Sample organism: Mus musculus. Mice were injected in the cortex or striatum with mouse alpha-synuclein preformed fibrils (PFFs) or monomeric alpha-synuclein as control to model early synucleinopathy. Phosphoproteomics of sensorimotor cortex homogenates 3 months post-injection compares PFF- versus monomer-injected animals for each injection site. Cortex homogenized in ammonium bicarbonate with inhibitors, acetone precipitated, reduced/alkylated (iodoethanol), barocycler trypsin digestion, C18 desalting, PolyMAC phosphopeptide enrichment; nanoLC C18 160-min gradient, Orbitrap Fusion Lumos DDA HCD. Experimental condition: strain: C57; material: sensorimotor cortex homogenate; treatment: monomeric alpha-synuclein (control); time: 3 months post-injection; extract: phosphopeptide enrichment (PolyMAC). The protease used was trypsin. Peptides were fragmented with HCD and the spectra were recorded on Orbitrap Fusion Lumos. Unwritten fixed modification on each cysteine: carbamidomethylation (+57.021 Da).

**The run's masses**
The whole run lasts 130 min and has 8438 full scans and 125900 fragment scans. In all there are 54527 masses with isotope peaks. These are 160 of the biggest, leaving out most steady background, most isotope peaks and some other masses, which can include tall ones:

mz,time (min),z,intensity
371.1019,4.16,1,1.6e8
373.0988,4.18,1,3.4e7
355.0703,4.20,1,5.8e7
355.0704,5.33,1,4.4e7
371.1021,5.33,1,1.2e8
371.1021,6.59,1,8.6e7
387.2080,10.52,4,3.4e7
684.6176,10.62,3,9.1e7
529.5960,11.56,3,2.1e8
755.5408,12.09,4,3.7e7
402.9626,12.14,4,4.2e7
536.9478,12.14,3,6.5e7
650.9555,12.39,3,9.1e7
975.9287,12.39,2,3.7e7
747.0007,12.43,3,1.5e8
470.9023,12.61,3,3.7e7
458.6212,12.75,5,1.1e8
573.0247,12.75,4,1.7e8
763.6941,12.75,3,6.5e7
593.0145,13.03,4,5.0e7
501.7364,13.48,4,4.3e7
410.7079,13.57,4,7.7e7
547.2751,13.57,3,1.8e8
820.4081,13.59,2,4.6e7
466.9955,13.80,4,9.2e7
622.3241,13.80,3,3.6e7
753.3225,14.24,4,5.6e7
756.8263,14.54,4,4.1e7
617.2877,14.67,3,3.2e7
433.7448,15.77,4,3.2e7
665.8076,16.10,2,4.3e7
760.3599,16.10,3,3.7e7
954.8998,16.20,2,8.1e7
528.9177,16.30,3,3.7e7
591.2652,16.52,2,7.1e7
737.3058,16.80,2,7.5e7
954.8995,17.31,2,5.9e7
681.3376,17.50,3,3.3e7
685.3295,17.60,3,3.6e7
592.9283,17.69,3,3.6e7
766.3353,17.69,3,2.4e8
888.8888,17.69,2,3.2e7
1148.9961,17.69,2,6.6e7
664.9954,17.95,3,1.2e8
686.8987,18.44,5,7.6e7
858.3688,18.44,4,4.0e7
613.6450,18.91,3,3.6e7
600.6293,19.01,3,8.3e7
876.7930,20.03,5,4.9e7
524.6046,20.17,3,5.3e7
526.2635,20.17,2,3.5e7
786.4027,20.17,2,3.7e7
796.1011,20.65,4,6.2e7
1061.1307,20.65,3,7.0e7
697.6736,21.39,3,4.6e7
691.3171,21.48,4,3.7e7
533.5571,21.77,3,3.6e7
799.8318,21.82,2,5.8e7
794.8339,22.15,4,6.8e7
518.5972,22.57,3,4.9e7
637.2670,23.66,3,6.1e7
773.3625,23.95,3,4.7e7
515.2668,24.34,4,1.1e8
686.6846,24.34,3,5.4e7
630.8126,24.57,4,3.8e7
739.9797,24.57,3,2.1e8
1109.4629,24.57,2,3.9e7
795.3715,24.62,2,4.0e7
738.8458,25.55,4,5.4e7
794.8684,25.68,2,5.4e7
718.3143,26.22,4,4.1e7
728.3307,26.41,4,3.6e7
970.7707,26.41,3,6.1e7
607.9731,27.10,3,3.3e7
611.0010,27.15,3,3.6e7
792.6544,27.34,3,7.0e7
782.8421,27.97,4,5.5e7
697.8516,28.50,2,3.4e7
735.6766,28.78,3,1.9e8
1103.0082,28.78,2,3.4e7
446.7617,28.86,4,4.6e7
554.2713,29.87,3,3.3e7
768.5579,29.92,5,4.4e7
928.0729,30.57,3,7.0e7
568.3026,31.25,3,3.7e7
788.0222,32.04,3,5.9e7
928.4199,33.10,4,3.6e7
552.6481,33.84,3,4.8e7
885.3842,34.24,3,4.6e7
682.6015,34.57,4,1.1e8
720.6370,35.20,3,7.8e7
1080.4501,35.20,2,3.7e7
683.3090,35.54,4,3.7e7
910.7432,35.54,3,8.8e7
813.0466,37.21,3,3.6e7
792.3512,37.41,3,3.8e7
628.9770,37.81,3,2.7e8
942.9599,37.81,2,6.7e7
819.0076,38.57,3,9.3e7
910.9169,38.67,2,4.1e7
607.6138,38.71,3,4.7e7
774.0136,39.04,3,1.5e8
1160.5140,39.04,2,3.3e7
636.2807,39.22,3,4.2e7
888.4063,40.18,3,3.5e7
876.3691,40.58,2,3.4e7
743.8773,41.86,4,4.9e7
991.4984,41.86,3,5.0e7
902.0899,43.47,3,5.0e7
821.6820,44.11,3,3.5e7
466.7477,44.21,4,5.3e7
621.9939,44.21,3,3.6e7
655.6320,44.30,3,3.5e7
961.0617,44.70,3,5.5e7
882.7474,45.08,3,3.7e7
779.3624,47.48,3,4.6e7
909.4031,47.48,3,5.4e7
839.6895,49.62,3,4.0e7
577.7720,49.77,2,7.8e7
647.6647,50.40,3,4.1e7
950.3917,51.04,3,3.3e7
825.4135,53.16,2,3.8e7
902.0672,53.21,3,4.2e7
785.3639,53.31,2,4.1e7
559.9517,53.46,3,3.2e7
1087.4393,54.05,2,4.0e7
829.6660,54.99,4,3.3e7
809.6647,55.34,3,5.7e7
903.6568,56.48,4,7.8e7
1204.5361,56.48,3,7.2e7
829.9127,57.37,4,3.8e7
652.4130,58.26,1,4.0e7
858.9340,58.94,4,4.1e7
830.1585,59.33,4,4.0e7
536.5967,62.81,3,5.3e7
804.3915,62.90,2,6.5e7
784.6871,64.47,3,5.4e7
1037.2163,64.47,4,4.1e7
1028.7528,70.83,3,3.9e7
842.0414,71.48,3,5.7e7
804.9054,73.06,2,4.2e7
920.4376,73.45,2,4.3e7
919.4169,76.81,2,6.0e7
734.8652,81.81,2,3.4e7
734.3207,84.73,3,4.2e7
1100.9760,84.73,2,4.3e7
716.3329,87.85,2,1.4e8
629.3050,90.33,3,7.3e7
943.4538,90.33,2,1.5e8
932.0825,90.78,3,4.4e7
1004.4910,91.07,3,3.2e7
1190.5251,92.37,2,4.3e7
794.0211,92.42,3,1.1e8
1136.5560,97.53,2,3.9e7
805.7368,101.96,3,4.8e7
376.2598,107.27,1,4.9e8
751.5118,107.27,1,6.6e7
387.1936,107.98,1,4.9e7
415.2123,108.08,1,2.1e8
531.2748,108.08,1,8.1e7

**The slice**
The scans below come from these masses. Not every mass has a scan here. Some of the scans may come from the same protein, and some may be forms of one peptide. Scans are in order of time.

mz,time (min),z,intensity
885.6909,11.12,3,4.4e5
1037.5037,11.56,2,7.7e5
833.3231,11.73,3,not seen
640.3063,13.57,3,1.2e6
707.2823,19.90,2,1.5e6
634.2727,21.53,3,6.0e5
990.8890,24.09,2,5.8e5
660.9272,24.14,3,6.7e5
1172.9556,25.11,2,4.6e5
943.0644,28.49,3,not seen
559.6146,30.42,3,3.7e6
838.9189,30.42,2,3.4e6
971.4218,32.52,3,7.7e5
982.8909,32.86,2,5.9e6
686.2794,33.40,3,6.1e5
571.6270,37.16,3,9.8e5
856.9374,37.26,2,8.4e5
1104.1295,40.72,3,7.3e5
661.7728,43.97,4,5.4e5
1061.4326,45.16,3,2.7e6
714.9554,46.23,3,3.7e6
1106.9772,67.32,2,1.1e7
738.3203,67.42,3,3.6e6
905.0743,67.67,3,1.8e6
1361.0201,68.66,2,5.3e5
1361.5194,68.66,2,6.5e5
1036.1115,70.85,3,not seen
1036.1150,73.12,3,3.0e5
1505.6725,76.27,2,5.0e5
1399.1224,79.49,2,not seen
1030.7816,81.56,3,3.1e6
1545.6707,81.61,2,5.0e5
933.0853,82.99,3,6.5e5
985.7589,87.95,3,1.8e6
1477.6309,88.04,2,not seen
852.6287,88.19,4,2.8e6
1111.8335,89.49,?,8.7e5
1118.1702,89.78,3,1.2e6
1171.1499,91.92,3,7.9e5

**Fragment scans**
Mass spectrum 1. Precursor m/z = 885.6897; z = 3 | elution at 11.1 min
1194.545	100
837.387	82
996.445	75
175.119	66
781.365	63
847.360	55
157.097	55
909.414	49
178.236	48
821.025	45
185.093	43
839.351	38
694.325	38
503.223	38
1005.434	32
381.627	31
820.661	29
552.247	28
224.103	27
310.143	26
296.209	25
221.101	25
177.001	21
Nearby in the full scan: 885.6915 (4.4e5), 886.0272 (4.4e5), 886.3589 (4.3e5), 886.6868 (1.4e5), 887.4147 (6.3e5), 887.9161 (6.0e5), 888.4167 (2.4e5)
Possible identities:
  SPT(ph)SDHVN(deam)GHCTSPTSQSCSSGKR: more likely than not, 65%
  SPTSDHVNGHCTS(ph)PTSQSCSSGKR via the M+1 peak: less likely, 20%
From: Syntaxin-binding protein 5-like (Stxbp5l, Q5DQR4), if the peptide is right
Fragment assignments under the best match: 175.119 (y1), 694.325 (y6), 909.414 (y8), 996.445 (y9), 1194.545 (y11), 185.093 (b2), 157.097 (a2)

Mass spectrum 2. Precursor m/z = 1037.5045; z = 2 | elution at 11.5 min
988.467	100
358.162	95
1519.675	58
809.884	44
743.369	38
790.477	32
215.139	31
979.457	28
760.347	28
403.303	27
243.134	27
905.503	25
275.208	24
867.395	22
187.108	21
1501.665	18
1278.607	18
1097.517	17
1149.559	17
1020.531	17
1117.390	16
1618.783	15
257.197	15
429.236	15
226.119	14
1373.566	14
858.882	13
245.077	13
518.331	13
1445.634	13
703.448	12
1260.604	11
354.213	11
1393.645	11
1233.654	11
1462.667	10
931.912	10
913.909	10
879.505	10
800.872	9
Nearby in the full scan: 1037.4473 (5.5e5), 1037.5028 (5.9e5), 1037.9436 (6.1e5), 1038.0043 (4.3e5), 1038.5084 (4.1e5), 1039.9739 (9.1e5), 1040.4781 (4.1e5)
Possible identities:
  KTQPQKVS(ph)PEQPQDQQK: about even, 55%
From: Protein piccolo (Pclo, Q9QYX7), if the peptide is right
Fragment assignments: 743.369 (y6), 1097.517 (y9), 913.909 (y15-H2O²⁺), 879.505 (b8-H3PO4), 1233.654 (b11-H3PO4)

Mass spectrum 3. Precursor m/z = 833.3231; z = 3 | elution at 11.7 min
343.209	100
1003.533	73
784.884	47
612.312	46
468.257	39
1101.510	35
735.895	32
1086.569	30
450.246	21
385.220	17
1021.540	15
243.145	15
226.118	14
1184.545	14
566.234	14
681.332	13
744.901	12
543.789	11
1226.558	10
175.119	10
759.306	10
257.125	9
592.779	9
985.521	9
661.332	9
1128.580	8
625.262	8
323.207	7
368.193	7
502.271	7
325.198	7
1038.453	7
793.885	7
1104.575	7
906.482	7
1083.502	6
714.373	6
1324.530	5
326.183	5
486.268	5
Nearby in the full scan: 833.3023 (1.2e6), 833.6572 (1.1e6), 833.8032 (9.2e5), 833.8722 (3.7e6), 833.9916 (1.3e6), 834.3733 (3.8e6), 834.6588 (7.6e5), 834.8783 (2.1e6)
Possible identities:
  S(ph)PTSDHVNGHCTSPTSQSCSSGK: about even, 45%
  SPTSDHVNGHCTS(ph)PTSQSCSSGK: less likely, 10%
Too few site-determining ions to place the modification firmly.
From: Syntaxin-binding protein 5-like (Stxbp5l, Q5DQR4), if the peptide is right
Fragment assignments under the best match: 625.262 (y6), 1038.453 (y10)

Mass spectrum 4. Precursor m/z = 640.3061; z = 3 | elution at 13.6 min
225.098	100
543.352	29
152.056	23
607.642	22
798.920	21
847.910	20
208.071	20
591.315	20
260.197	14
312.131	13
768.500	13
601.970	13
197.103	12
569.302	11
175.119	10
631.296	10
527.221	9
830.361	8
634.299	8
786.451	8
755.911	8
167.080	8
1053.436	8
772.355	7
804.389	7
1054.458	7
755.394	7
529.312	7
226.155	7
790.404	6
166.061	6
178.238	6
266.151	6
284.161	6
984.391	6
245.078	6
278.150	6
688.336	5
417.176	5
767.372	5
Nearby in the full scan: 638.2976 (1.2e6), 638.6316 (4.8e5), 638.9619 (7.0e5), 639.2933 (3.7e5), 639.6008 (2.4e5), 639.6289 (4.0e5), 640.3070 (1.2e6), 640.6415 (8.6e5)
Possible identities:
  SHSSQNSQQS(ph)PKPSVIK: more likely than not, 75%
  SHSSQNS(ph)QQSPKPSVIK: less likely, 10%
Too few site-determining ions to place the modification firmly.
From: Protein piccolo (Pclo, Q9QYX7)
Fragment assignments under the best match: 260.197 (y2), 543.352 (y5), 768.500 (y7), 804.389 (y14²⁺), 847.910 (y15²⁺), 225.098 (b2), 312.131 (b3), 527.221 (b5), 830.361 (b15²⁺), 688.336 (y12-NH3²⁺), 798.920 (y15-H3PO4²⁺), 1053.436 (b10-H3PO4), 197.103 (a2), 607.642 (parent-H3PO4³⁺), 634.299 (parent-H2O³⁺), 226.155 (int(PK)), 266.151 (int(PSV-H2O)), 284.161 (int(PSV)), 417.176 (int(SSQN))

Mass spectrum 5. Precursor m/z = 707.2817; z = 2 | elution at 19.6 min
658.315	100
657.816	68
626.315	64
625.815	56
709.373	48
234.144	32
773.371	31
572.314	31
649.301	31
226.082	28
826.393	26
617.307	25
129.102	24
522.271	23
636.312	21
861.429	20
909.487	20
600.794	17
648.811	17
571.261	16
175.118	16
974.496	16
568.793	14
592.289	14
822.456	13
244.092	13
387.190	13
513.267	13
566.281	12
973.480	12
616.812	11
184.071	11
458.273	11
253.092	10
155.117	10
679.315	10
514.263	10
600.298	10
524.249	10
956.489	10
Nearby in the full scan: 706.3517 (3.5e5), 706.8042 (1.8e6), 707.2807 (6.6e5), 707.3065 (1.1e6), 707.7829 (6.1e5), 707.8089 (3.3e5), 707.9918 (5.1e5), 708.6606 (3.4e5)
Possible identities:
  SSS(ph)IS(ph)SIDKDSK: less likely, 35%
  SSS(ph)ISS(ph)IDKDSK: less likely, 30%
  S(ph)SSIS(ph)SIDKDSK: less likely, 10%
  S(ph)SSISS(ph)IDKDSK: less likely, 5%
Too few site-determining ions to place the modification firmly.
From: Syntaxin-binding protein 5-like (Stxbp5l, Q5DQR4), if the peptide is right
Fragment assignments under the best match: 234.144 (y2), 592.289 (y5), 129.102 (y1-H2O), 861.429 (y8-H3PO4), 974.496 (y9-H3PO4), 571.261 (y10-H3PO4²⁺), 244.092 (b3-H3PO4)

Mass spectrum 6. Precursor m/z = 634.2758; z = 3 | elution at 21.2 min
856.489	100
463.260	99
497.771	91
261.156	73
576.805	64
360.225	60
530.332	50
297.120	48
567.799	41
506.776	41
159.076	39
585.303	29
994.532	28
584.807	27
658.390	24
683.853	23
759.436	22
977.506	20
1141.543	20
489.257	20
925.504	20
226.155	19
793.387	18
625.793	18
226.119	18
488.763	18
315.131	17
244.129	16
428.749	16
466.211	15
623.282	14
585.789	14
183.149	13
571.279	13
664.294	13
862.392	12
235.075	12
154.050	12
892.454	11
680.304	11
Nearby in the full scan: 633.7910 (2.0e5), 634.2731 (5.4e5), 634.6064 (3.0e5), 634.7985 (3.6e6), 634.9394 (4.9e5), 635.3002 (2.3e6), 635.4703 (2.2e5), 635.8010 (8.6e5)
Possible identities:
  SM(ox)SDPKPLS(ph)PTADESSR: highly likely, 90%
From: Protein piccolo (Pclo, Q9QYX7)
Fragment assignments: 664.294 (y6), 862.392 (y8), 235.075 (b2), 466.211 (y9-H3PO4²⁺), 1141.543 (y11-H3PO4), 571.279 (y11-H3PO4²⁺), 683.853 (y13-H3PO4²⁺)

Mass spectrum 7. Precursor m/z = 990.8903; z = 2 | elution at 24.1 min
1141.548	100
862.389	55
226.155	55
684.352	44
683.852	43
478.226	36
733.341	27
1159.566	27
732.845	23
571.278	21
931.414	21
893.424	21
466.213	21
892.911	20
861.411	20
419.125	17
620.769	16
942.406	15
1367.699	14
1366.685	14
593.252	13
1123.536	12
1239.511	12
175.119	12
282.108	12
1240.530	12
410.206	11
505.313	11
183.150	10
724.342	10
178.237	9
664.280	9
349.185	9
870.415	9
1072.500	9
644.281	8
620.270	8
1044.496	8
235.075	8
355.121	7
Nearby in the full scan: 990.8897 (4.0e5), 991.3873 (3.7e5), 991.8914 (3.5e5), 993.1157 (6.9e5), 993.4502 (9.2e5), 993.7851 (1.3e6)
Against scan 6, the neutral mass is about 79.96 Da heavier. Recurring here: that scan's b2, y6 and y8.
Possible identities:
  SM(ox)S(ph)DPKPLS(ph)PTADESSR: highly likely, 85%
  S(ph)M(ox)SDPKPLS(ph)PTADESSR: less likely, 15%
Too few site-determining ions to place the modification firmly.
From: Protein piccolo (Pclo, Q9QYX7)
Fragment assignments under the best match: 175.119 (y1), 349.185 (y3), 478.226 (y4), 593.252 (y5), 664.280 (y6), 862.389 (y8), 1239.511 (y11), 620.270 (y11²⁺), 732.845 (y13²⁺), 235.075 (b2), 931.414 (y9-H3PO4), 466.213 (y9-H3PO4²⁺), 1044.496 (y10-H3PO4), 1141.548 (y11-H3PO4), 571.278 (y11-H3PO4²⁺), 1366.685 (y13-H3PO4), 683.852 (y13-H3PO4²⁺), 419.125 (b4-H3PO4), 644.281 (b6-H3PO4), 226.155 (int(PK)), 684.352 (y13-H3PO4²⁺ isotope), 733.341 (y13²⁺ isotope), 1367.699 (y13-H3PO4 isotope)

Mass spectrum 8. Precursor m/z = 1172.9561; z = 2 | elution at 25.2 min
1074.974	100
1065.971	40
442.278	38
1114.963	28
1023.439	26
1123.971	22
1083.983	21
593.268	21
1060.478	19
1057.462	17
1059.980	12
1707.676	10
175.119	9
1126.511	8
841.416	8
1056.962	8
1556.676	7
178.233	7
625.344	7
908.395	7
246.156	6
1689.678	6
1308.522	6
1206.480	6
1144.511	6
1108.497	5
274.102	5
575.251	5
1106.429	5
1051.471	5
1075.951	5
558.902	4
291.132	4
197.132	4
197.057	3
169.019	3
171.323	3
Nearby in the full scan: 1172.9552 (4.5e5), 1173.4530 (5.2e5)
Possible identities:
  RASYDSVEDS(ph)SESENS(ph)PVAR: about even, 55%
  RASYDSVEDSS(ph)ESENS(ph)PVAR: less likely, 30%
Too few site-determining ions to place the modification firmly.
From: Protein piccolo (Pclo, Q9QYX7)
Fragment assignments under the best match: 175.119 (y1), 246.156 (y2), 442.278 (y4), 593.268 (b5), 1023.439 (b9), 625.344 (y6-H3PO4), 841.416 (y8-H3PO4), 1308.522 (b12-H3PO4), 1123.971 (parent-H3PO4²⁺)

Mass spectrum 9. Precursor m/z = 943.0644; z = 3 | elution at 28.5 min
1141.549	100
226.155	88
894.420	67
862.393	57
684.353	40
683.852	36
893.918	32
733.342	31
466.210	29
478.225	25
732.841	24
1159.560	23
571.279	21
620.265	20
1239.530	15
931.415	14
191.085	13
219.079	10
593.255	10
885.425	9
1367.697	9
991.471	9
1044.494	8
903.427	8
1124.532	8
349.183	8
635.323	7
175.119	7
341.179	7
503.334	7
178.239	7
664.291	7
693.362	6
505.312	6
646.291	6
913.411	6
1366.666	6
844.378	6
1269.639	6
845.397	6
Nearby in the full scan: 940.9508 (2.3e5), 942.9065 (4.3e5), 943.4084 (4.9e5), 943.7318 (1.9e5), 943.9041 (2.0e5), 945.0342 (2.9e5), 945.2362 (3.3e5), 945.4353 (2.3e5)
Possible identities:
  T(ph)AKM(ox)MQRSMSDPKPLS(ph)PTADESSR: less likely, 30%
  T(ph)AKMM(ox)QRSMSDPKPLS(ph)PTADESSR: less likely, 30%
  T(ph)AKMMQRSM(ox)SDPKPLS(ph)PTADESSR: less likely, 10%
  TAKM(ox)MQRS(ph)MSDPKPLS(ph)PTADESSR: less likely, 10%
Too few site-determining ions to place the modification firmly.
From: Protein piccolo (Pclo, Q9QYX7), if the peptide is right
Fragment assignments under the best match: 175.119 (y1), 349.183 (y3), 478.225 (y4), 593.255 (y5), 664.291 (y6), 862.393 (y8), 1239.530 (y11), 620.265 (y11²⁺), 732.841 (y13²⁺), 844.378 (y8-H2O), 931.415 (y9-H3PO4), 466.210 (y9-H3PO4²⁺), 1044.494 (y10-H3PO4), 1141.549 (y11-H3PO4), 571.279 (y11-H3PO4²⁺), 1269.639 (y12-H3PO4), 635.323 (y12-H3PO4²⁺), 683.852 (y13-H3PO4²⁺), 893.918 (y17-H3PO4²⁺), 191.085 (int(SM-CO)), 219.079 (int(SM)), 226.155 (int(PK)), 684.353 (y13-H3PO4²⁺ isotope), 733.342 (y13²⁺ isotope), 894.420 (y17-H3PO4²⁺ isotope)

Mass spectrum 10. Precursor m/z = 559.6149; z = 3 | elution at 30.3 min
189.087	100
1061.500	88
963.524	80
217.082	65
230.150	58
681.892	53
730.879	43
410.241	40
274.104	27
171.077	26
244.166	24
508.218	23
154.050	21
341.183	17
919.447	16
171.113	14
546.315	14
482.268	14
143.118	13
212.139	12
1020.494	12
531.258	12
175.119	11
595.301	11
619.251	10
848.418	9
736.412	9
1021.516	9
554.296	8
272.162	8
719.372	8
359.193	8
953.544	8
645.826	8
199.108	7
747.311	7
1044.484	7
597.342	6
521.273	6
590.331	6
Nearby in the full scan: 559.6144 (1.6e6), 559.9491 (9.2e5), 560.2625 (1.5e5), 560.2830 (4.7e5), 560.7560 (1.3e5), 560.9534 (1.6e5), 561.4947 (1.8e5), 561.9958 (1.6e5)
Possible identities:
  SEGITKPSLQQPS(ph)PK: almost certain, 99%
From: Protein piccolo (Pclo, Q9QYX7)
Fragment assignments: 244.166 (y2), 508.218 (y4), 1061.500 (y9), 531.258 (y9²⁺), 595.301 (y10²⁺), 645.826 (y11²⁺), 730.879 (y13²⁺), 217.082 (b2), 274.104 (b3), 410.241 (y4-H3PO4), 619.251 (y5-NH3), 747.311 (y6-NH3), 963.524 (y9-H3PO4), 1044.484 (y9-NH3), 482.268 (y9-H3PO4²⁺), 546.315 (y10-H3PO4²⁺), 681.892 (y13-H3PO4²⁺), 189.087 (a2), 143.118 (int(GI-CO)), 171.113 (int(GI)), 212.139 (int(TK-H2O)), 230.150 (int(TK)), 272.162 (int(GIT)), 554.296 (int(PSLQQ))

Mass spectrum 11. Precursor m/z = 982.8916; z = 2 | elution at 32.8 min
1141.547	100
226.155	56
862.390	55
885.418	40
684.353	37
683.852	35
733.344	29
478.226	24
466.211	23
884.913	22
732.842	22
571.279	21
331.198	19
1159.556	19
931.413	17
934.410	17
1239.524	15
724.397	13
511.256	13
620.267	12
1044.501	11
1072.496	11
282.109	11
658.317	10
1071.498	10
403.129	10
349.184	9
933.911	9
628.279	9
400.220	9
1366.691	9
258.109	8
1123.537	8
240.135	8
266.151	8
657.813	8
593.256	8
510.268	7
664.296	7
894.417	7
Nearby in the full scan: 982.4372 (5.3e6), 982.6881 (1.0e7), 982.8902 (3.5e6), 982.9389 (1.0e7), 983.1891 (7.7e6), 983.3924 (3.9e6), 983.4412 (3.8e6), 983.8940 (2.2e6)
Against scan 7, the neutral mass is about 16.00 Da lighter. The peaks in common include scan 7's y3, y4, y5, y8, y11, y11²⁺ and y13²⁺.
Possible identities:
  S(ph)MSDPKPLS(ph)PTADESSR: more likely than not, 70%
  SMS(ph)DPKPLS(ph)PTADESSR: less likely, 25%
Too few site-determining ions to place the modification firmly.
From: Protein piccolo (Pclo, Q9QYX7)
Fragment assignments under the best match: 349.184 (y3), 478.226 (y4), 593.256 (y5), 664.296 (y6), 862.390 (y8), 1239.524 (y11), 620.267 (y11²⁺), 732.842 (y13²⁺), 931.413 (y9-H3PO4), 466.211 (y9-H3PO4²⁺), 1044.501 (y10-H3PO4), 1141.547 (y11-H3PO4), 571.279 (y11-H3PO4²⁺), 1366.691 (y13-H3PO4), 683.852 (y13-H3PO4²⁺), 403.129 (b4-H3PO4), 628.279 (b6-H3PO4), 933.911 (parent-H3PO4²⁺), 226.155 (int(PK)), 684.353 (y13-H3PO4²⁺ isotope), 733.344 (y13²⁺ isotope), 934.410 (parent-H3PO4²⁺ isotope)

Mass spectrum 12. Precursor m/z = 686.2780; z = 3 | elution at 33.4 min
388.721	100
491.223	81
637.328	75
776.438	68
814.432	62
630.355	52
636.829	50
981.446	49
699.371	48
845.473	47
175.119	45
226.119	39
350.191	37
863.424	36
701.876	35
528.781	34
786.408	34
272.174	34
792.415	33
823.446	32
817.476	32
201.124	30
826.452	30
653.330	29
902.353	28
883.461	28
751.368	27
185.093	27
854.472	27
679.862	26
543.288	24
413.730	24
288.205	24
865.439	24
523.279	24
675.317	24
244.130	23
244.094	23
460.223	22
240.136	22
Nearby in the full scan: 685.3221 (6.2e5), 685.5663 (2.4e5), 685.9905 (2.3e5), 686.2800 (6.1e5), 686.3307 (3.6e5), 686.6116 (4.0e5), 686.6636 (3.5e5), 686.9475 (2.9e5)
Possible identities:
  KDSFSQESS(ph)PSS(ph)PSDLAK: less likely, 35%
  KDS(ph)FSQESSPSS(ph)PSDLAK: less likely, 20%
  KDSFS(ph)QESSPSS(ph)PSDLAK: less likely, 20%
  KDSFSQES(ph)SPSS(ph)PSDLAK: less likely, 10%
Too few site-determining ions to place the modification firmly.
From: Protein piccolo (Pclo, Q9QYX7)
Fragment assignments under the best match: 630.355 (y6), 981.446 (y9), 491.223 (y9²⁺), 244.130 (b2), 201.124 (y2-NH3), 699.371 (y7-H3PO4), 350.191 (y7-H3PO4²⁺), 786.408 (y8-H3PO4), 883.461 (y9-H3PO4), 226.119 (b2-H2O), 460.223 (b4-H2O), 675.317 (b6-H2O)

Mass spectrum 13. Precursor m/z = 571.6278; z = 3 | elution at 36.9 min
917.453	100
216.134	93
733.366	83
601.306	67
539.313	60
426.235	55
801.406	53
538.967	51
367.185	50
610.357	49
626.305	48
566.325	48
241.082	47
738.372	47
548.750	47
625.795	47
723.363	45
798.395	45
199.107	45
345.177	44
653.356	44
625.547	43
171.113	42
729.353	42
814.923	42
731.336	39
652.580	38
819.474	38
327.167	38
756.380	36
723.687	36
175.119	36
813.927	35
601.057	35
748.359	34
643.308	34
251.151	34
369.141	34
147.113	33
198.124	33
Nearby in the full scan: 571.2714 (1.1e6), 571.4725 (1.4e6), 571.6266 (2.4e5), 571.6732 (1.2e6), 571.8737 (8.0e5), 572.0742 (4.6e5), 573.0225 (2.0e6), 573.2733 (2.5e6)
Possible identities:
  ADPTVQLAPSPPKS(ph)PK: highly likely, 90%
From: Protein piccolo (Pclo, Q9QYX7)
Fragment assignments: 147.113 (y1), 733.366 (y6), 367.185 (y6²⁺), 917.453 (y8), 819.474 (y8-H3PO4), 566.325 (y11-H3PO4²⁺), 538.967 (parent-H3PO4³⁺), 426.235 (int(PTVQ)), 610.357 (int(PTVQLA))

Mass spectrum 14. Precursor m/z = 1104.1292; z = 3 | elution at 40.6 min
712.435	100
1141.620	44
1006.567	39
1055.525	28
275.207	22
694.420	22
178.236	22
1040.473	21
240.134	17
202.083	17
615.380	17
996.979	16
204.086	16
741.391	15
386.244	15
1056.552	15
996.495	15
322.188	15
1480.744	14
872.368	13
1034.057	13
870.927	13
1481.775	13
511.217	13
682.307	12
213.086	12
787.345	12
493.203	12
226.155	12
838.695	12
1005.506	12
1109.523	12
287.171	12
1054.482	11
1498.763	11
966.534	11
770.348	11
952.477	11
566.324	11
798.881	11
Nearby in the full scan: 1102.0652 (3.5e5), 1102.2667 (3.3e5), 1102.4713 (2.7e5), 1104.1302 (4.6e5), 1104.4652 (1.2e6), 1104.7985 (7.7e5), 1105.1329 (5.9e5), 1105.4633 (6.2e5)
Possible identities:
  GGSLGCQTETDPDTQS(ph)PPYMGATS(ph)PPKDKK: about even, 40%
  GGSLGCQTET(ph)DPDTQSPPYMGATS(ph)PPKDKK: less likely, 5%
Too few site-determining ions to place the modification firmly.
From: Protein piccolo (Pclo, Q9QYX7), if the peptide is right
Fragment assignments under the best match: 275.207 (y2), 615.380 (y5), 712.435 (y6), 798.881 (y14²⁺), 202.083 (b3), 694.420 (y6-H2O), 1498.763 (y14-H3PO4), 872.368 (b9-H2O)

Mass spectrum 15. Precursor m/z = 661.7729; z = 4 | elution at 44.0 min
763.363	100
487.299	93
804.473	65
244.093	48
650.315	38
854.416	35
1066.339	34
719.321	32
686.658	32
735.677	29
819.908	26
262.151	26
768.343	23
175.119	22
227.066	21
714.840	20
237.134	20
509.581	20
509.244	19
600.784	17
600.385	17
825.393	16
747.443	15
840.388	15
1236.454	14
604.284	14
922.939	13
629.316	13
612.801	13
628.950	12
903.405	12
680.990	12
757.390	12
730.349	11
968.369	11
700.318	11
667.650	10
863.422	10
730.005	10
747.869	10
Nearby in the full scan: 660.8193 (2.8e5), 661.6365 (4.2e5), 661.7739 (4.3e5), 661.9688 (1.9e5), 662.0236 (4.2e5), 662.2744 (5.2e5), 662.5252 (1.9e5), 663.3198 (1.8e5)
Possible identities:
  DQFGS(ph)SHS(ph)LPEVQQHMREESR: about even, 60%
  DQFGSS(ph)HS(ph)LPEVQQHMREESR: less likely, 30%
  DQFGS(ph)S(ph)HSLPEVQQHMREESR: less likely, 10%
Too few site-determining ions to place the modification firmly.
From: Protein piccolo (Pclo, Q9QYX7)
Fragment assignments under the best match: 175.119 (y1), 262.151 (y2), 600.784 (y9²⁺), 650.315 (y10²⁺), 714.840 (y11²⁺), 763.363 (y12²⁺), 509.244 (y12³⁺), 819.908 (y13²⁺), 903.405 (y14²⁺), 244.093 (b2), 854.416 (y14-H3PO4²⁺), 922.939 (y15-H3PO4²⁺), 227.066 (b2-NH3), 509.581 (y12³⁺ isotope)

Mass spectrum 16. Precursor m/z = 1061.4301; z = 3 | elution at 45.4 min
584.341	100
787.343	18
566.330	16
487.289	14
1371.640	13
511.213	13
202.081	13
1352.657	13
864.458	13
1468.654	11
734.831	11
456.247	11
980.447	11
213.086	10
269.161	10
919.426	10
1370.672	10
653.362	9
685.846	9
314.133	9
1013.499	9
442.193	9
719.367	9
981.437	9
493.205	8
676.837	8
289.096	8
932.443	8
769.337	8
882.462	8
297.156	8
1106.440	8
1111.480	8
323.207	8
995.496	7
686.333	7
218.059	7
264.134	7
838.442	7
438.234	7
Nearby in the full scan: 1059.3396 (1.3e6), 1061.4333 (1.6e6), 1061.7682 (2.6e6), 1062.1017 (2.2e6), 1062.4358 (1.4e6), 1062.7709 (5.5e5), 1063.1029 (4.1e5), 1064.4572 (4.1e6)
Possible identities:
  GGSLGCQTETDPDTQS(ph)PPYMGATS(ph)PPKDK: highly likely, 85%
From: Protein piccolo (Pclo, Q9QYX7)
Fragment assignments: 487.289 (y4), 584.341 (y5), 980.447 (y9), 1111.480 (y10), 1468.654 (y13), 734.831 (y13²⁺), 202.081 (b3), 1106.440 (b11), 566.330 (y5-H2O), 653.362 (y6-H3PO4), 882.462 (y9-H3PO4), 1013.499 (y10-H3PO4), 1370.672 (y13-H3PO4), 685.846 (y13-H3PO4²⁺), 769.337 (y14-H3PO4²⁺), 297.156 (b4-H2O), 213.086 (int(DP)), 218.059 (int(GC)), 289.096 (int(CQ)), 314.133 (int(TDP)), 323.207 (int(PPK)), 438.234 (int(PPKD)), 442.193 (int(PDTQ))

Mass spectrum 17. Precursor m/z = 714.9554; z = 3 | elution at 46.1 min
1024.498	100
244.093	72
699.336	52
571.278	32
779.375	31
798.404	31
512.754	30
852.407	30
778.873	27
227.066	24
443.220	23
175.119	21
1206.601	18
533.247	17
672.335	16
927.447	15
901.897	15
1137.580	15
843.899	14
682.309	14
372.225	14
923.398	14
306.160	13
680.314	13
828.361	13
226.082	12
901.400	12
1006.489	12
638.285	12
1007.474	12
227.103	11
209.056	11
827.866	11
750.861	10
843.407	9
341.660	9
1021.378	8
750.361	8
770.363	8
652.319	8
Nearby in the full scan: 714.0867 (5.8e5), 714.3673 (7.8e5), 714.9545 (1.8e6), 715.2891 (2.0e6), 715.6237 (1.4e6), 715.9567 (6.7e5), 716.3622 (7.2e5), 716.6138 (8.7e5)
Possible identities:
  DQFGS(ph)SHS(ph)LPEVQQHMR: more likely than not, 65%
  DQFGSS(ph)HS(ph)LPEVQQHMR: less likely, 30%
Too few site-determining ions to place the modification firmly.
From: Protein piccolo (Pclo, Q9QYX7)
Fragment assignments under the best match: 175.119 (y1), 306.160 (y2), 443.220 (y3), 571.278 (y4), 699.336 (y5), 798.404 (y6), 927.447 (y7), 1024.498 (y8), 512.754 (y8²⁺), 1137.580 (y9), 244.093 (b2), 682.309 (y5-NH3), 341.660 (y5-NH3²⁺), 1006.489 (y8-H2O), 1007.474 (y8-NH3), 1206.601 (y10-H3PO4), 672.335 (y11-H3PO4²⁺), 827.866 (y14-H3PO4²⁺), 901.400 (y15-H3PO4²⁺), 226.082 (b2-H2O), 227.066 (b2-NH3), 1021.378 (b9-H3PO4), 227.103 (int(PE)), 828.361 (y14-H3PO4²⁺ isotope), 901.897 (y15-H3PO4²⁺ isotope)

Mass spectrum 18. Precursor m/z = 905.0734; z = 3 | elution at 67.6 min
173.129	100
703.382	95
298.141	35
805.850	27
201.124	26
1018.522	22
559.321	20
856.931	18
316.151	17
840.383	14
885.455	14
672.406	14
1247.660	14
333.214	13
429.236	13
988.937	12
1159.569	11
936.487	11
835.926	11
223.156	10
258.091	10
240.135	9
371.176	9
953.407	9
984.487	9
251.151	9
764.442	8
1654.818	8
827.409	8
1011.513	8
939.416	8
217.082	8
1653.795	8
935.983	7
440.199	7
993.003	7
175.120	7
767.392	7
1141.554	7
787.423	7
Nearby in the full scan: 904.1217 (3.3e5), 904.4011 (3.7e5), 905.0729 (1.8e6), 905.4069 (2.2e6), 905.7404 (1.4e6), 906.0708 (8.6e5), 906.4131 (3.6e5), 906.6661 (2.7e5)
Possible identities: no confident match

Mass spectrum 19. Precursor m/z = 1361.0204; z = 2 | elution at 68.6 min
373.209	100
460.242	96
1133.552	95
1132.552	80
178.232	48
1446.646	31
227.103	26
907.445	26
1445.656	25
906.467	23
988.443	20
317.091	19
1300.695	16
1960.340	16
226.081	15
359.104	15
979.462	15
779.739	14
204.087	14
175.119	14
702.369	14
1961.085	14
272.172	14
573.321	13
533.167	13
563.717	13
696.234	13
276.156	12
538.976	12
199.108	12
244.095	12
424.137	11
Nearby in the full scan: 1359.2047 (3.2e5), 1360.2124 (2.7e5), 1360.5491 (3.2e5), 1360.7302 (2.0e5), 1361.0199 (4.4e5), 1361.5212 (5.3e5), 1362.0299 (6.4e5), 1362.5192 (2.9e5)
Possible identities:
  S(ph)SCSEYS(ph)PSIESDPEGFEISPEK: less likely, 20%
  SSCS(ph)EYS(ph)PSIESDPEGFEISPEK: less likely, 20%
  SS(ph)CSEYS(ph)PSIESDPEGFEISPEK: less likely, 20%
  SSCSEYS(ph)PS(ph)IESDPEGFEISPEK: less likely, 10%
Too few site-determining ions to place the modification firmly.
From: Protein piccolo (Pclo, Q9QYX7), if the peptide is right
Fragment assignments under the best match: 276.156 (y2), 373.209 (y3), 460.242 (y4), 573.321 (y5), 702.369 (y6), 906.467 (y8), 1132.552 (y10), 1445.656 (y13-H2O), 1446.646 (y13-NH3), 317.091 (b3-H3PO4), 533.167 (b5-H3PO4), 696.234 (b6-H3PO4), 199.108 (int(PE-CO)), 227.103 (int(PE)), 1133.552 (y10 isotope)

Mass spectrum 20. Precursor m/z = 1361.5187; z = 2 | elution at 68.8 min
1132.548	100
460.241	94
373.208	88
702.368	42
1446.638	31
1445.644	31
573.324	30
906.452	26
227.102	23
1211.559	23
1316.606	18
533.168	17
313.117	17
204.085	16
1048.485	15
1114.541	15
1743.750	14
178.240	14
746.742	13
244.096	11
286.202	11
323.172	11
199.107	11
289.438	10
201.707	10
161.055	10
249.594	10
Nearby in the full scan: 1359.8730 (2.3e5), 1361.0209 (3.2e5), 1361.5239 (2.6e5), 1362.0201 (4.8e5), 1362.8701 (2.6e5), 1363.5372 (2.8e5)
Possible identities:
  SSCSEYS(ph)PSIES(ph)DPEGFEISPEK via the M+1 peak: less likely, 20%
  SSCS(ph)EYS(ph)PSIESDPEGFEISPEK via the M+1 peak: less likely, 10%
  SS(ph)CSEYS(ph)PSIESDPEGFEISPEK via the M+1 peak: less likely, 10%
  S(ph)SCSEYS(ph)PSIESDPEGFEISPEK via the M+1 peak: less likely, 5%
Too few site-determining ions to place the modification firmly.
From: Protein piccolo (Pclo, Q9QYX7), if the peptide is right
Fragment assignments under the best match: 373.208 (y3), 460.241 (y4), 573.324 (y5), 702.368 (y6), 906.452 (y8), 1132.548 (y10), 1743.750 (y15), 1114.541 (y10-H2O), 1316.606 (y12-H3PO4), 1445.644 (y13-H3PO4), 533.168 (b5-H2O), 199.107 (int(PE-CO)), 227.102 (int(PE)), 1446.638 (y13-H3PO4 isotope)

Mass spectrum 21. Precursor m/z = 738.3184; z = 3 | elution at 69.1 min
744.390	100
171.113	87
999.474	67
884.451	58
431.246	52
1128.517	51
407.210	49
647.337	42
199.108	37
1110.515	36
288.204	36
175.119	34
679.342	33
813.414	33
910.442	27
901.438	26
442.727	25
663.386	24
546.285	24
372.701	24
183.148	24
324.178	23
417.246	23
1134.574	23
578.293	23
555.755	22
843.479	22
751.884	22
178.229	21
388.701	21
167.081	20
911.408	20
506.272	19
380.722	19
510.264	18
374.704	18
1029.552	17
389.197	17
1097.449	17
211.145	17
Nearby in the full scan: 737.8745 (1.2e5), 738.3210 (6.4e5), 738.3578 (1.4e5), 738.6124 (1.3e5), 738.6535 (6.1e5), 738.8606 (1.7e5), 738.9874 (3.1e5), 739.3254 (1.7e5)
Possible identities:
  TPPSNLS(ph)PIEDAS(ph)PTEELR: highly likely, 85%
  TPPS(ph)NLSPIEDAS(ph)PTEELR: less likely, 10%
Too few site-determining ions to place the modification firmly.
From: Protein piccolo (Pclo, Q9QYX7) (or a close relative)
Fragment assignments under the best match: 175.119 (y1), 288.204 (y2), 417.246 (y3), 546.285 (y4), 647.337 (y5), 744.390 (y6), 372.701 (y6²⁺), 1097.449 (y9), 199.108 (b2), 813.414 (y7-H3PO4), 407.210 (y7-H3PO4²⁺), 884.451 (y8-H3PO4), 442.727 (y8-H3PO4²⁺), 999.474 (y9-H3PO4), 1128.517 (y10-H3PO4), 679.342 (b7-H3PO4), 171.113 (a2), 183.148 (int(PI-CO)), 211.145 (int(PI))

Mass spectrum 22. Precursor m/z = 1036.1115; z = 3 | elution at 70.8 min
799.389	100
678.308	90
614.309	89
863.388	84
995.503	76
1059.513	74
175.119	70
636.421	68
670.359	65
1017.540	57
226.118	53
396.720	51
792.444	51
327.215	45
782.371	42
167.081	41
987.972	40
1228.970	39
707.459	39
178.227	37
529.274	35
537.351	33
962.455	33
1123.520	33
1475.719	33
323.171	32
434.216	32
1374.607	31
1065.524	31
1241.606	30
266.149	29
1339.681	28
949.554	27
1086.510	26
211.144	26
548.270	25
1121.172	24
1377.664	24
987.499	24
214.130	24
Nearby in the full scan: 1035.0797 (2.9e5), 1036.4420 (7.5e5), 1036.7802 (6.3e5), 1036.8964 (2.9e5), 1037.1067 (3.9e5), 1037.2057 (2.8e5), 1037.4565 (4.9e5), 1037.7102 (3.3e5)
Possible identities:
  GRIPIVAQNS(ph)EEES(ph)PLS(ph)PVGQPM(ox)GMAR: highly likely, 85%
  GRIPIVAQNS(ph)EEES(ph)PLS(ph)PVGQPMGM(ox)AR: less likely, 5%
Too few site-determining ions to place the modification firmly.
From: Protein piccolo (Pclo, Q9QYX7)
Fragment assignments under the best match: 175.119 (y1), 434.216 (y4), 678.308 (y6), 863.388 (y8), 962.455 (y9), 1059.513 (y10), 214.130 (b2), 327.215 (b3), 537.351 (b5), 636.421 (b6), 707.459 (b7), 949.554 (b9), 614.309 (y6-CH4SO), 799.389 (y8-CH4SO), 1241.606 (y12-H3PO4), 211.144 (int(IP)), 226.118 (int(QP))

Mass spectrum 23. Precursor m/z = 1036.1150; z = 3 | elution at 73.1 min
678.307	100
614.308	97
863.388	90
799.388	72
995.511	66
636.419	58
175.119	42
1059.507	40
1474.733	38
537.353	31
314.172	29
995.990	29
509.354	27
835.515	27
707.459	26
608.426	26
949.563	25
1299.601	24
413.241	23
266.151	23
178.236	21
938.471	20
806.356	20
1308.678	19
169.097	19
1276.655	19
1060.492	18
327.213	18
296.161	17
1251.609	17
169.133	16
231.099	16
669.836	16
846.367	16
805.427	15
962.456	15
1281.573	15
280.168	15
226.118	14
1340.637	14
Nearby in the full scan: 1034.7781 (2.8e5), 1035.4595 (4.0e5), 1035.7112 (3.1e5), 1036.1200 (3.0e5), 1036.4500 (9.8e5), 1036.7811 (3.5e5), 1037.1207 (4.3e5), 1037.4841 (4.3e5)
The same precursor as scan 22, but 2 min later. The peaks in common include scan 22's b6, b7, b9, y1, y6, y8, y9 and y10.
Possible identities:
  GRIPIVAQNS(ph)EEES(ph)PLS(ph)PVGQPM(ox)GMAR: more likely than not, 65%
  GRIPIVAQNS(ph)EEES(ph)PLS(ph)PVGQPMGM(ox)AR: less likely, 30%
Too few site-determining ions to place the modification firmly.
From: Protein piccolo (Pclo, Q9QYX7)
Fragment assignments under the best match: 175.119 (y1), 678.307 (y6), 806.356 (y7), 863.388 (y8), 962.456 (y9), 1059.507 (y10), 327.213 (b3), 537.353 (b5), 636.419 (b6), 707.459 (b7), 835.515 (b8), 949.563 (b9), 614.308 (y6-CH4SO), 799.388 (y8-CH4SO), 846.367 (y8-NH3), 995.511 (y10-CH4SO), 669.836 (y13-H3PO4²⁺), 1276.655 (b12-H3PO4), 509.354 (a5), 608.426 (a6), 226.118 (int(QP))

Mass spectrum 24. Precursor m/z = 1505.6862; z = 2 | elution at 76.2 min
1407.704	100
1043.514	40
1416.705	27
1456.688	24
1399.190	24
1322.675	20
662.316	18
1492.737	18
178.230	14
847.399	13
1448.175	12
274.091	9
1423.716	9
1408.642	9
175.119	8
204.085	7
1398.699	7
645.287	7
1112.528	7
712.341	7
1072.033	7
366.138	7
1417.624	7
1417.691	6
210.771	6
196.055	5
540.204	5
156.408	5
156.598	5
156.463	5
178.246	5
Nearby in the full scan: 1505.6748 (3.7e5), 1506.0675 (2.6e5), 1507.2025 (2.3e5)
Possible identities:
  GRIPIVAQNSEEES(ph)PLS(ph)PVGQPMGMAR: highly likely, 90%
From: Protein piccolo (Pclo, Q9QYX7)
Fragment assignments: 175.119 (y1), 662.316 (y6), 847.399 (y8), 1043.514 (y10), 1423.716 (b13), 645.287 (y6-NH3), 1112.528 (y11-H3PO4), 1322.675 (y13-H3PO4), 1492.737 (b14-H3PO4), 1456.688 (parent-H3PO4²⁺)

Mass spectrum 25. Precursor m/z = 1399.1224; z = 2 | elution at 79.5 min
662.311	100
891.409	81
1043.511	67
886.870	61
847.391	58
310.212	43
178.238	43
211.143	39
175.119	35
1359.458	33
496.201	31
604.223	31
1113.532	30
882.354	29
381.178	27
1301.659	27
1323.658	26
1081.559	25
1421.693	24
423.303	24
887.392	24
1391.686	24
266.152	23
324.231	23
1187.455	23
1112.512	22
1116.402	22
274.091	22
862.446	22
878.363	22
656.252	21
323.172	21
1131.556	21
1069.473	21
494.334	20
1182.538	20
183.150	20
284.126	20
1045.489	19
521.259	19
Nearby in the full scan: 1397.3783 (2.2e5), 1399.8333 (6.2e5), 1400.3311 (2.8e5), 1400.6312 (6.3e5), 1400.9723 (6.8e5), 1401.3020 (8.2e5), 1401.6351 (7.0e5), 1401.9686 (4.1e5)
Relative to scan 24, the neutral mass is about 213.13 Da lighter. Shared peaks include that scan's y1, y6, y8 and y10.
Possible identities:
  IPIVAQNSEEES(ph)PLS(ph)PVGQPMGMAR: highly likely, 85%
From: Protein piccolo (Pclo, Q9QYX7)
Fragment assignments: 175.119 (y1), 662.311 (y6), 847.391 (y8), 1043.511 (y10), 211.143 (b2), 324.231 (b3), 494.334 (b5), 1081.559 (b10), 183.150 (a2), 310.212 (int(PIV))

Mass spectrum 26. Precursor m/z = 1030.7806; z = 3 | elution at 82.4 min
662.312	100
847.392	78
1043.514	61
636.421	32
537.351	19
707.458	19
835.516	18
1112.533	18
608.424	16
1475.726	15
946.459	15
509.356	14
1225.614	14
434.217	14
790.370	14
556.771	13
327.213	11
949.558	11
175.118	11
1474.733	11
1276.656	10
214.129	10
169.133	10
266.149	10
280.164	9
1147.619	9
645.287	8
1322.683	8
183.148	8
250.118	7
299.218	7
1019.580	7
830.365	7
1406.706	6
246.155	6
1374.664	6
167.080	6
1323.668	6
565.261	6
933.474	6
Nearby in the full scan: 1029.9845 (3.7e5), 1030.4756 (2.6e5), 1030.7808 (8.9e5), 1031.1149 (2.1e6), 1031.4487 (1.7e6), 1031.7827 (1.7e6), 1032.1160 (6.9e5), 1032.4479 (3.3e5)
Relative to scan 24, the neutral mass is about 79.96 Da heavier. The peaks in common include that scan's y1, y6, y8 and y10.
Possible identities:
  GRIPIVAQNS(ph)EEES(ph)PLS(ph)PVGQPMGMAR: almost certain, 98%
From: Protein piccolo (Pclo, Q9QYX7)
Fragment assignments: 175.118 (y1), 246.155 (y2), 434.217 (y4), 565.261 (y5), 662.312 (y6), 790.370 (y7), 847.392 (y8), 946.459 (y9), 1043.514 (y10), 214.129 (b2), 327.213 (b3), 537.351 (b5), 636.421 (b6), 707.458 (b7), 835.516 (b8), 949.558 (b9), 645.287 (y6-NH3), 830.365 (y8-NH3), 1112.533 (y11-H3PO4), 556.771 (y11-H3PO4²⁺), 1225.614 (y12-H3PO4), 1322.683 (y13-H3PO4), 1147.619 (b11-H3PO4), 1276.656 (b12-H3PO4), 299.218 (a3), 509.356 (a5), 608.424 (a6)

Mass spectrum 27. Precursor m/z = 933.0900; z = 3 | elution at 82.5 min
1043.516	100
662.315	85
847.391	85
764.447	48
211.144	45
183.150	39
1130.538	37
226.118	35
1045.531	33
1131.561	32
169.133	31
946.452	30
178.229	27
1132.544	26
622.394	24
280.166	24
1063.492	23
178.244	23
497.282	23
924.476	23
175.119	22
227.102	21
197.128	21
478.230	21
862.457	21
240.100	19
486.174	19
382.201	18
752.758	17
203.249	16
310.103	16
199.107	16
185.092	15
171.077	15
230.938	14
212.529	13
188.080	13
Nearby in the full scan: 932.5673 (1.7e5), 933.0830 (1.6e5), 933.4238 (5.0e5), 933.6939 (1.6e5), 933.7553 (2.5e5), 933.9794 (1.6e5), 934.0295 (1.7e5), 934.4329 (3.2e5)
The same neutral mass as scan 25, in a different charge state, but 3 min later. A modification may sit on another residue here, which would move the fragments between the two sites. Shared peaks include that scan's b2, y1, y6, y8 and y10.
Possible identities:
  IPIVAQNS(ph)EEES(ph)PLSPVGQPMGMAR: more likely than not, 75%
  IPIVAQNSEEES(ph)PLS(ph)PVGQPMGMAR: less likely, 10%
Too few site-determining ions to place the modification firmly.
From: Protein piccolo (Pclo, Q9QYX7)
Fragment assignments under the best match: 175.119 (y1), 662.315 (y6), 847.391 (y8), 946.452 (y9), 1043.516 (y10), 1130.538 (y11), 211.144 (b2), 622.394 (b6), 183.150 (a2), 169.133 (int(PV-CO)), 185.092 (int(SP)), 197.128 (int(PV)), 226.118 (int(QP))

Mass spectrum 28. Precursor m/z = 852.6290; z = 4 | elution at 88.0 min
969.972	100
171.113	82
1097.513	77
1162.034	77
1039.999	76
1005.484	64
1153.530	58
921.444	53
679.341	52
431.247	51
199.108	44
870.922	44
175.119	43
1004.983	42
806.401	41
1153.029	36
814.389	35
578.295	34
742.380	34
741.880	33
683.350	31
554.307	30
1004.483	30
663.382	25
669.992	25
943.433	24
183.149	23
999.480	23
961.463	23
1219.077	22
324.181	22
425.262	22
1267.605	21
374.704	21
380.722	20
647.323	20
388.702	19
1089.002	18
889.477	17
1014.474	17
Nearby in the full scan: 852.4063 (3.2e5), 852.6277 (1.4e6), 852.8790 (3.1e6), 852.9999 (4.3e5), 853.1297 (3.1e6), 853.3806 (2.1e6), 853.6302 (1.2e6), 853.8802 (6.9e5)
Against scan 21, the neutral mass is about 1194.55 Da heavier. Recurring here: scan 21's b2 and y1. Moved by the same mass, divided by the ion's charge: scan 21's y6²⁺ to 969.972 (y16²⁺ here).
Possible identities:
  TPPSNLS(ph)PIEDAS(ph)PTEELRQAAEMEELHR: more likely than not, 80%
  TPPS(ph)NLSPIEDAS(ph)PTEELRQAAEMEELHR: less likely, 15%
Too few site-determining ions to place the modification firmly.
From: Protein piccolo (Pclo, Q9QYX7) (or a close relative)
Fragment assignments under the best match: 175.119 (y1), 425.262 (y3), 554.307 (y4), 683.350 (y5), 814.389 (y6), 943.433 (y7), 1014.474 (y8), 741.880 (y12²⁺), 806.401 (y13²⁺), 870.922 (y14²⁺), 921.444 (y15²⁺), 969.972 (y16²⁺), 199.108 (b2), 961.463 (y16-NH3²⁺), 1004.483 (y17-H3PO4²⁺), 1039.999 (y18-H3PO4²⁺), 1097.513 (y19-H3PO4²⁺), 1162.034 (y20-H3PO4²⁺), 679.341 (b7-H3PO4), 889.477 (b9-H3PO4), 171.113 (a2), 742.380 (y12²⁺ isotope), 1004.983 (y17-H3PO4²⁺ isotope), 1005.484 (y17-H3PO4²⁺ 2nd isotope)

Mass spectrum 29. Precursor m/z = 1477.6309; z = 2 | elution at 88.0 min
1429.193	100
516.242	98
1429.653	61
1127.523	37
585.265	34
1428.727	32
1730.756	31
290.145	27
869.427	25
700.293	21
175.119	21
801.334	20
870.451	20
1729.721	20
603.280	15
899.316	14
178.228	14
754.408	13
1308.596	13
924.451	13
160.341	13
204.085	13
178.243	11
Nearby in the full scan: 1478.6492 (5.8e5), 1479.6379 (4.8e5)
Possible identities:
  KTTLYFDEEPELEMESLTDS(ph)PEDR: highly likely, 85%
From: Protein piccolo (Pclo, Q9QYX7)
Fragment assignments: 175.119 (y1), 290.145 (y2), 516.242 (y4), 899.316 (y7), 801.334 (y13²⁺), 754.408 (b6), 869.427 (b7), 1127.523 (b9), 585.265 (y5-H3PO4), 700.293 (y6-H3PO4)

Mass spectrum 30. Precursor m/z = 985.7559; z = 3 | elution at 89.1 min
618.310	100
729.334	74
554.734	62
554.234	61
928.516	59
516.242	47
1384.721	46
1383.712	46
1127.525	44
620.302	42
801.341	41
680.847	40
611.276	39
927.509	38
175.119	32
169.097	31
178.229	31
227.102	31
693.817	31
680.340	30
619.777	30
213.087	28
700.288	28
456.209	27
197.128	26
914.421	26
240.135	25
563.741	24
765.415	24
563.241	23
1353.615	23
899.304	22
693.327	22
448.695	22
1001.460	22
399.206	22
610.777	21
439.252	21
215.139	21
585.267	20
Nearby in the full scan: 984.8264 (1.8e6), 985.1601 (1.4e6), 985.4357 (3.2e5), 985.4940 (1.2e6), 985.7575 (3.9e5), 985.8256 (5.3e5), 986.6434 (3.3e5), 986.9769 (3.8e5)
Possible identities:
  KTTLYFDEEPELEMESLTDS(ph)PEDR via the M+1 peak: highly likely, 90%
From: Protein piccolo (Pclo, Q9QYX7)
Fragment assignments: 175.119 (y1), 516.242 (y4), 899.304 (y7), 1127.525 (b9), 1353.615 (b11), 585.267 (y5-H3PO4), 700.288 (y6-H3PO4), 801.341 (y7-H3PO4), 914.421 (y8-H3PO4), 1001.460 (y9-H3PO4)

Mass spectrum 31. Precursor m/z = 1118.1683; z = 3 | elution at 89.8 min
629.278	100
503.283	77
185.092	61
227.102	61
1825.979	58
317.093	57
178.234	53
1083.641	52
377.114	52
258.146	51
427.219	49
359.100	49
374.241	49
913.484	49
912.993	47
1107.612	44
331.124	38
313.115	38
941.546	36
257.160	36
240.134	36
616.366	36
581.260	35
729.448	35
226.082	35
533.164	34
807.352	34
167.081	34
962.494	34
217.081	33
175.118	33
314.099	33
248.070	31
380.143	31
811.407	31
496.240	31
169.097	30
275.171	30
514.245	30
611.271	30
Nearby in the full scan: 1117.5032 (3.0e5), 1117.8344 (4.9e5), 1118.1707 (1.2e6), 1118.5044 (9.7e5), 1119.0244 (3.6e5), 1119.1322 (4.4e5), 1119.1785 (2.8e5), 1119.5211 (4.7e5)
Possible identities:
  SSCSEYSPSIESDPEGFEIS(ph)PEKIIEVQK via the M+1 peak: highly likely, 90%
From: Protein piccolo (Pclo, Q9QYX7)
Fragment assignments: 275.171 (y2), 374.241 (y3), 503.283 (y4), 616.366 (y5), 729.448 (y6), 1083.641 (y9), 257.160 (y2-H2O), 258.146 (y2-NH3), 912.993 (y16-H3PO4²⁺), 317.093 (b3-H2O), 533.164 (b5-H2O), 359.100 (int(CSE-H2O)), 377.114 (int(CSE)), 380.143 (int(SEY)), 427.219 (int(PSIE)), 629.278 (int(PSIESD))

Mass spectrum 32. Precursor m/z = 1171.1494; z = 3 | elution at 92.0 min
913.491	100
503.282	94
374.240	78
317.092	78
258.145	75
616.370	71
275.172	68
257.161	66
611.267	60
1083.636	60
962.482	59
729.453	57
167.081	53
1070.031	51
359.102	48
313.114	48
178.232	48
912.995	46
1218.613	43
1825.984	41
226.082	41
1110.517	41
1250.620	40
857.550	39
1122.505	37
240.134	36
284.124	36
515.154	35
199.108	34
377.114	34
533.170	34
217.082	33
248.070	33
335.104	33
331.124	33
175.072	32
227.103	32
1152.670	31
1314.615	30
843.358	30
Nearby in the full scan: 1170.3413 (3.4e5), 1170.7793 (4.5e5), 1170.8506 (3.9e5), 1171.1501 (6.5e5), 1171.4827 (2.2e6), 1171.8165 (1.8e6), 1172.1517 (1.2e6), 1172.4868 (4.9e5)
Possible identities:
  SSCSEYS(ph)PS(ph)IESDPEGFEIS(ph)PEKIIEVQK: about even, 45%
  SSCSEY(ph)S(ph)PSIESDPEGFEIS(ph)PEKIIEVQK: less likely, 20%
  SSCS(ph)EYS(ph)PSIESDPEGFEIS(ph)PEKIIEVQK: less likely, 5%
Too few site-determining ions to place the modification firmly.
From: Protein piccolo (Pclo, Q9QYX7), if the peptide is right
Fragment assignments under the best match: 275.172 (y2), 374.240 (y3), 503.282 (y4), 616.370 (y5), 729.453 (y6), 857.550 (y7), 1083.636 (y9), 1250.620 (y10), 175.072 (b2), 335.104 (b3), 257.161 (y2-H2O), 258.145 (y2-NH3), 1152.670 (y10-H3PO4), 912.995 (y16-H3PO4²⁺), 317.092 (b3-H2O), 533.170 (b5-H2O), 199.108 (int(PE-CO)), 217.082 (int(SE)), 227.103 (int(PE)), 248.070 (int(SC)), 284.124 (int(PEG)), 359.102 (int(CSE-H2O)), 377.114 (int(CSE)), 913.491 (y16-H3PO4²⁺ isotope)

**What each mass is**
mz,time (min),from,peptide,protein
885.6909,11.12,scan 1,SPT(ph)SDHVN(deam)GHCTSPTSQSCSSGKR (uncertain),"Stxbp5l, if the peptide is right"
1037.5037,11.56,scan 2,KTQPQKVS(ph)PEQPQDQQK (uncertain),"Pclo, if the peptide is right"
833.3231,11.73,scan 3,S(ph)PTSDHVNGHCTSPTSQSCSSGK (only a guess),"Stxbp5l, if the peptide is right"
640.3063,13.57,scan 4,SHSSQNSQQS(ph)PKPSVIK (site uncertain),Pclo
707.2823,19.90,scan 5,SSS(ph)IS(ph)SIDKDSK (only a guess),"Stxbp5l, if the peptide is right"
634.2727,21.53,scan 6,SM(ox)SDPKPLS(ph)PTADESSR,Pclo
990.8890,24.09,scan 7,SM(ox)S(ph)DPKPLS(ph)PTADESSR (site uncertain),Pclo
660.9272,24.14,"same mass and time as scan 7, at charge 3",SM(ox)S(ph)DPKPLS(ph)PTADESSR (site uncertain),Pclo
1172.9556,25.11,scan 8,RASYDSVEDS(ph)SESENS(ph)PVAR (site uncertain),Pclo
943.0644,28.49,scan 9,T(ph)AKM(ox)MQRSMSDPKPLS(ph)PTADESSR (only a guess),"Pclo, if the peptide is right"
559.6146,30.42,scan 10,SEGITKPSLQQPS(ph)PK,Pclo
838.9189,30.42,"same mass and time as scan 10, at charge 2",SEGITKPSLQQPS(ph)PK,Pclo
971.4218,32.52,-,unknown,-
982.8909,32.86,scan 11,S(ph)MSDPKPLS(ph)PTADESSR (site uncertain),Pclo
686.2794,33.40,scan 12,KDSFSQESS(ph)PSS(ph)PSDLAK (site uncertain),Pclo
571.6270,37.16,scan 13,ADPTVQLAPSPPKS(ph)PK,Pclo
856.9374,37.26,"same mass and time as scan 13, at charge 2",ADPTVQLAPSPPKS(ph)PK,Pclo
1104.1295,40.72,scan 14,GGSLGCQTETDPDTQS(ph)PPYMGATS(ph)PPKDKK (only a guess),"Pclo, if the peptide is right"
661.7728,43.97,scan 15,DQFGS(ph)SHS(ph)LPEVQQHMREESR (site uncertain),Pclo
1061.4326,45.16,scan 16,GGSLGCQTETDPDTQS(ph)PPYMGATS(ph)PPKDK,Pclo
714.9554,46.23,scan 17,DQFGS(ph)SHS(ph)LPEVQQHMR (site uncertain),Pclo
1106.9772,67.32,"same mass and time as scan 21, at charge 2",TPPSNLS(ph)PIEDAS(ph)PTEELR (site uncertain),Pclo (or a close relative)
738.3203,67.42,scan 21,TPPSNLS(ph)PIEDAS(ph)PTEELR (site uncertain),Pclo (or a close relative)
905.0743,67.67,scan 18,unknown,-
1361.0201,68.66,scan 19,S(ph)SCSEYS(ph)PSIESDPEGFEISPEK (only a guess),"Pclo, if the peptide is right"
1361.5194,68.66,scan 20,SSCSEYS(ph)PSIES(ph)DPEGFEISPEK via the M+1 peak (only a guess),"Pclo, if the peptide is right"
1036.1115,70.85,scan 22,GRIPIVAQNS(ph)EEES(ph)PLS(ph)PVGQPM(ox)GMAR (site uncertain),Pclo
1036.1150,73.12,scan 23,GRIPIVAQNS(ph)EEES(ph)PLS(ph)PVGQPM(ox)GMAR (site uncertain),Pclo
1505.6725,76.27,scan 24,GRIPIVAQNSEEES(ph)PLS(ph)PVGQPMGMAR,Pclo
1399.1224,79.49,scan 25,IPIVAQNSEEES(ph)PLS(ph)PVGQPMGMAR,Pclo
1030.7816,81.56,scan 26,GRIPIVAQNS(ph)EEES(ph)PLS(ph)PVGQPMGMAR,Pclo
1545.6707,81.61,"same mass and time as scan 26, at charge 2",GRIPIVAQNS(ph)EEES(ph)PLS(ph)PVGQPMGMAR,Pclo
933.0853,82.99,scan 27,IPIVAQNS(ph)EEES(ph)PLSPVGQPMGMAR (site uncertain),Pclo
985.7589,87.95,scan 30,KTTLYFDEEPELEMESLTDS(ph)PEDR via the M+1 peak,Pclo
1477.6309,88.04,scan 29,KTTLYFDEEPELEMESLTDS(ph)PEDR,Pclo
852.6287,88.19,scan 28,TPPSNLS(ph)PIEDAS(ph)PTEELRQAAEMEELHR (site uncertain),Pclo (or a close relative)
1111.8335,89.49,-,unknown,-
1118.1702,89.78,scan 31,SSCSEYSPSIESDPEGFEIS(ph)PEKIIEVQK via the M+1 peak,Pclo
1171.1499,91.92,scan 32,SSCSEYS(ph)PS(ph)IESDPEGFEIS(ph)PEKIIEVQK (only a guess),"Pclo, if the peptide is right"

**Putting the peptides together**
- Scans 4, 6, 7, 8, 10, 11, 12, 13, 15, 16, 17, 21, 22, 23, 24, 25, 26, 27, 28, 29, 30 and 31: 15 peptides of Protein piccolo (Pclo, Q9QYX7). These scans cover residues 200-214, 1330-1347, 1442-1461, 1623-1646, 1760-1817, 3491-3519, 3536-3551, 3608-3624, 4277-4303, 4318-4338 and 4765-4781 of its 5068 residues. 2 of the peptides could also come from a close relative. Scans 2, 9, 14, 19, 20 and 32 may belong here too.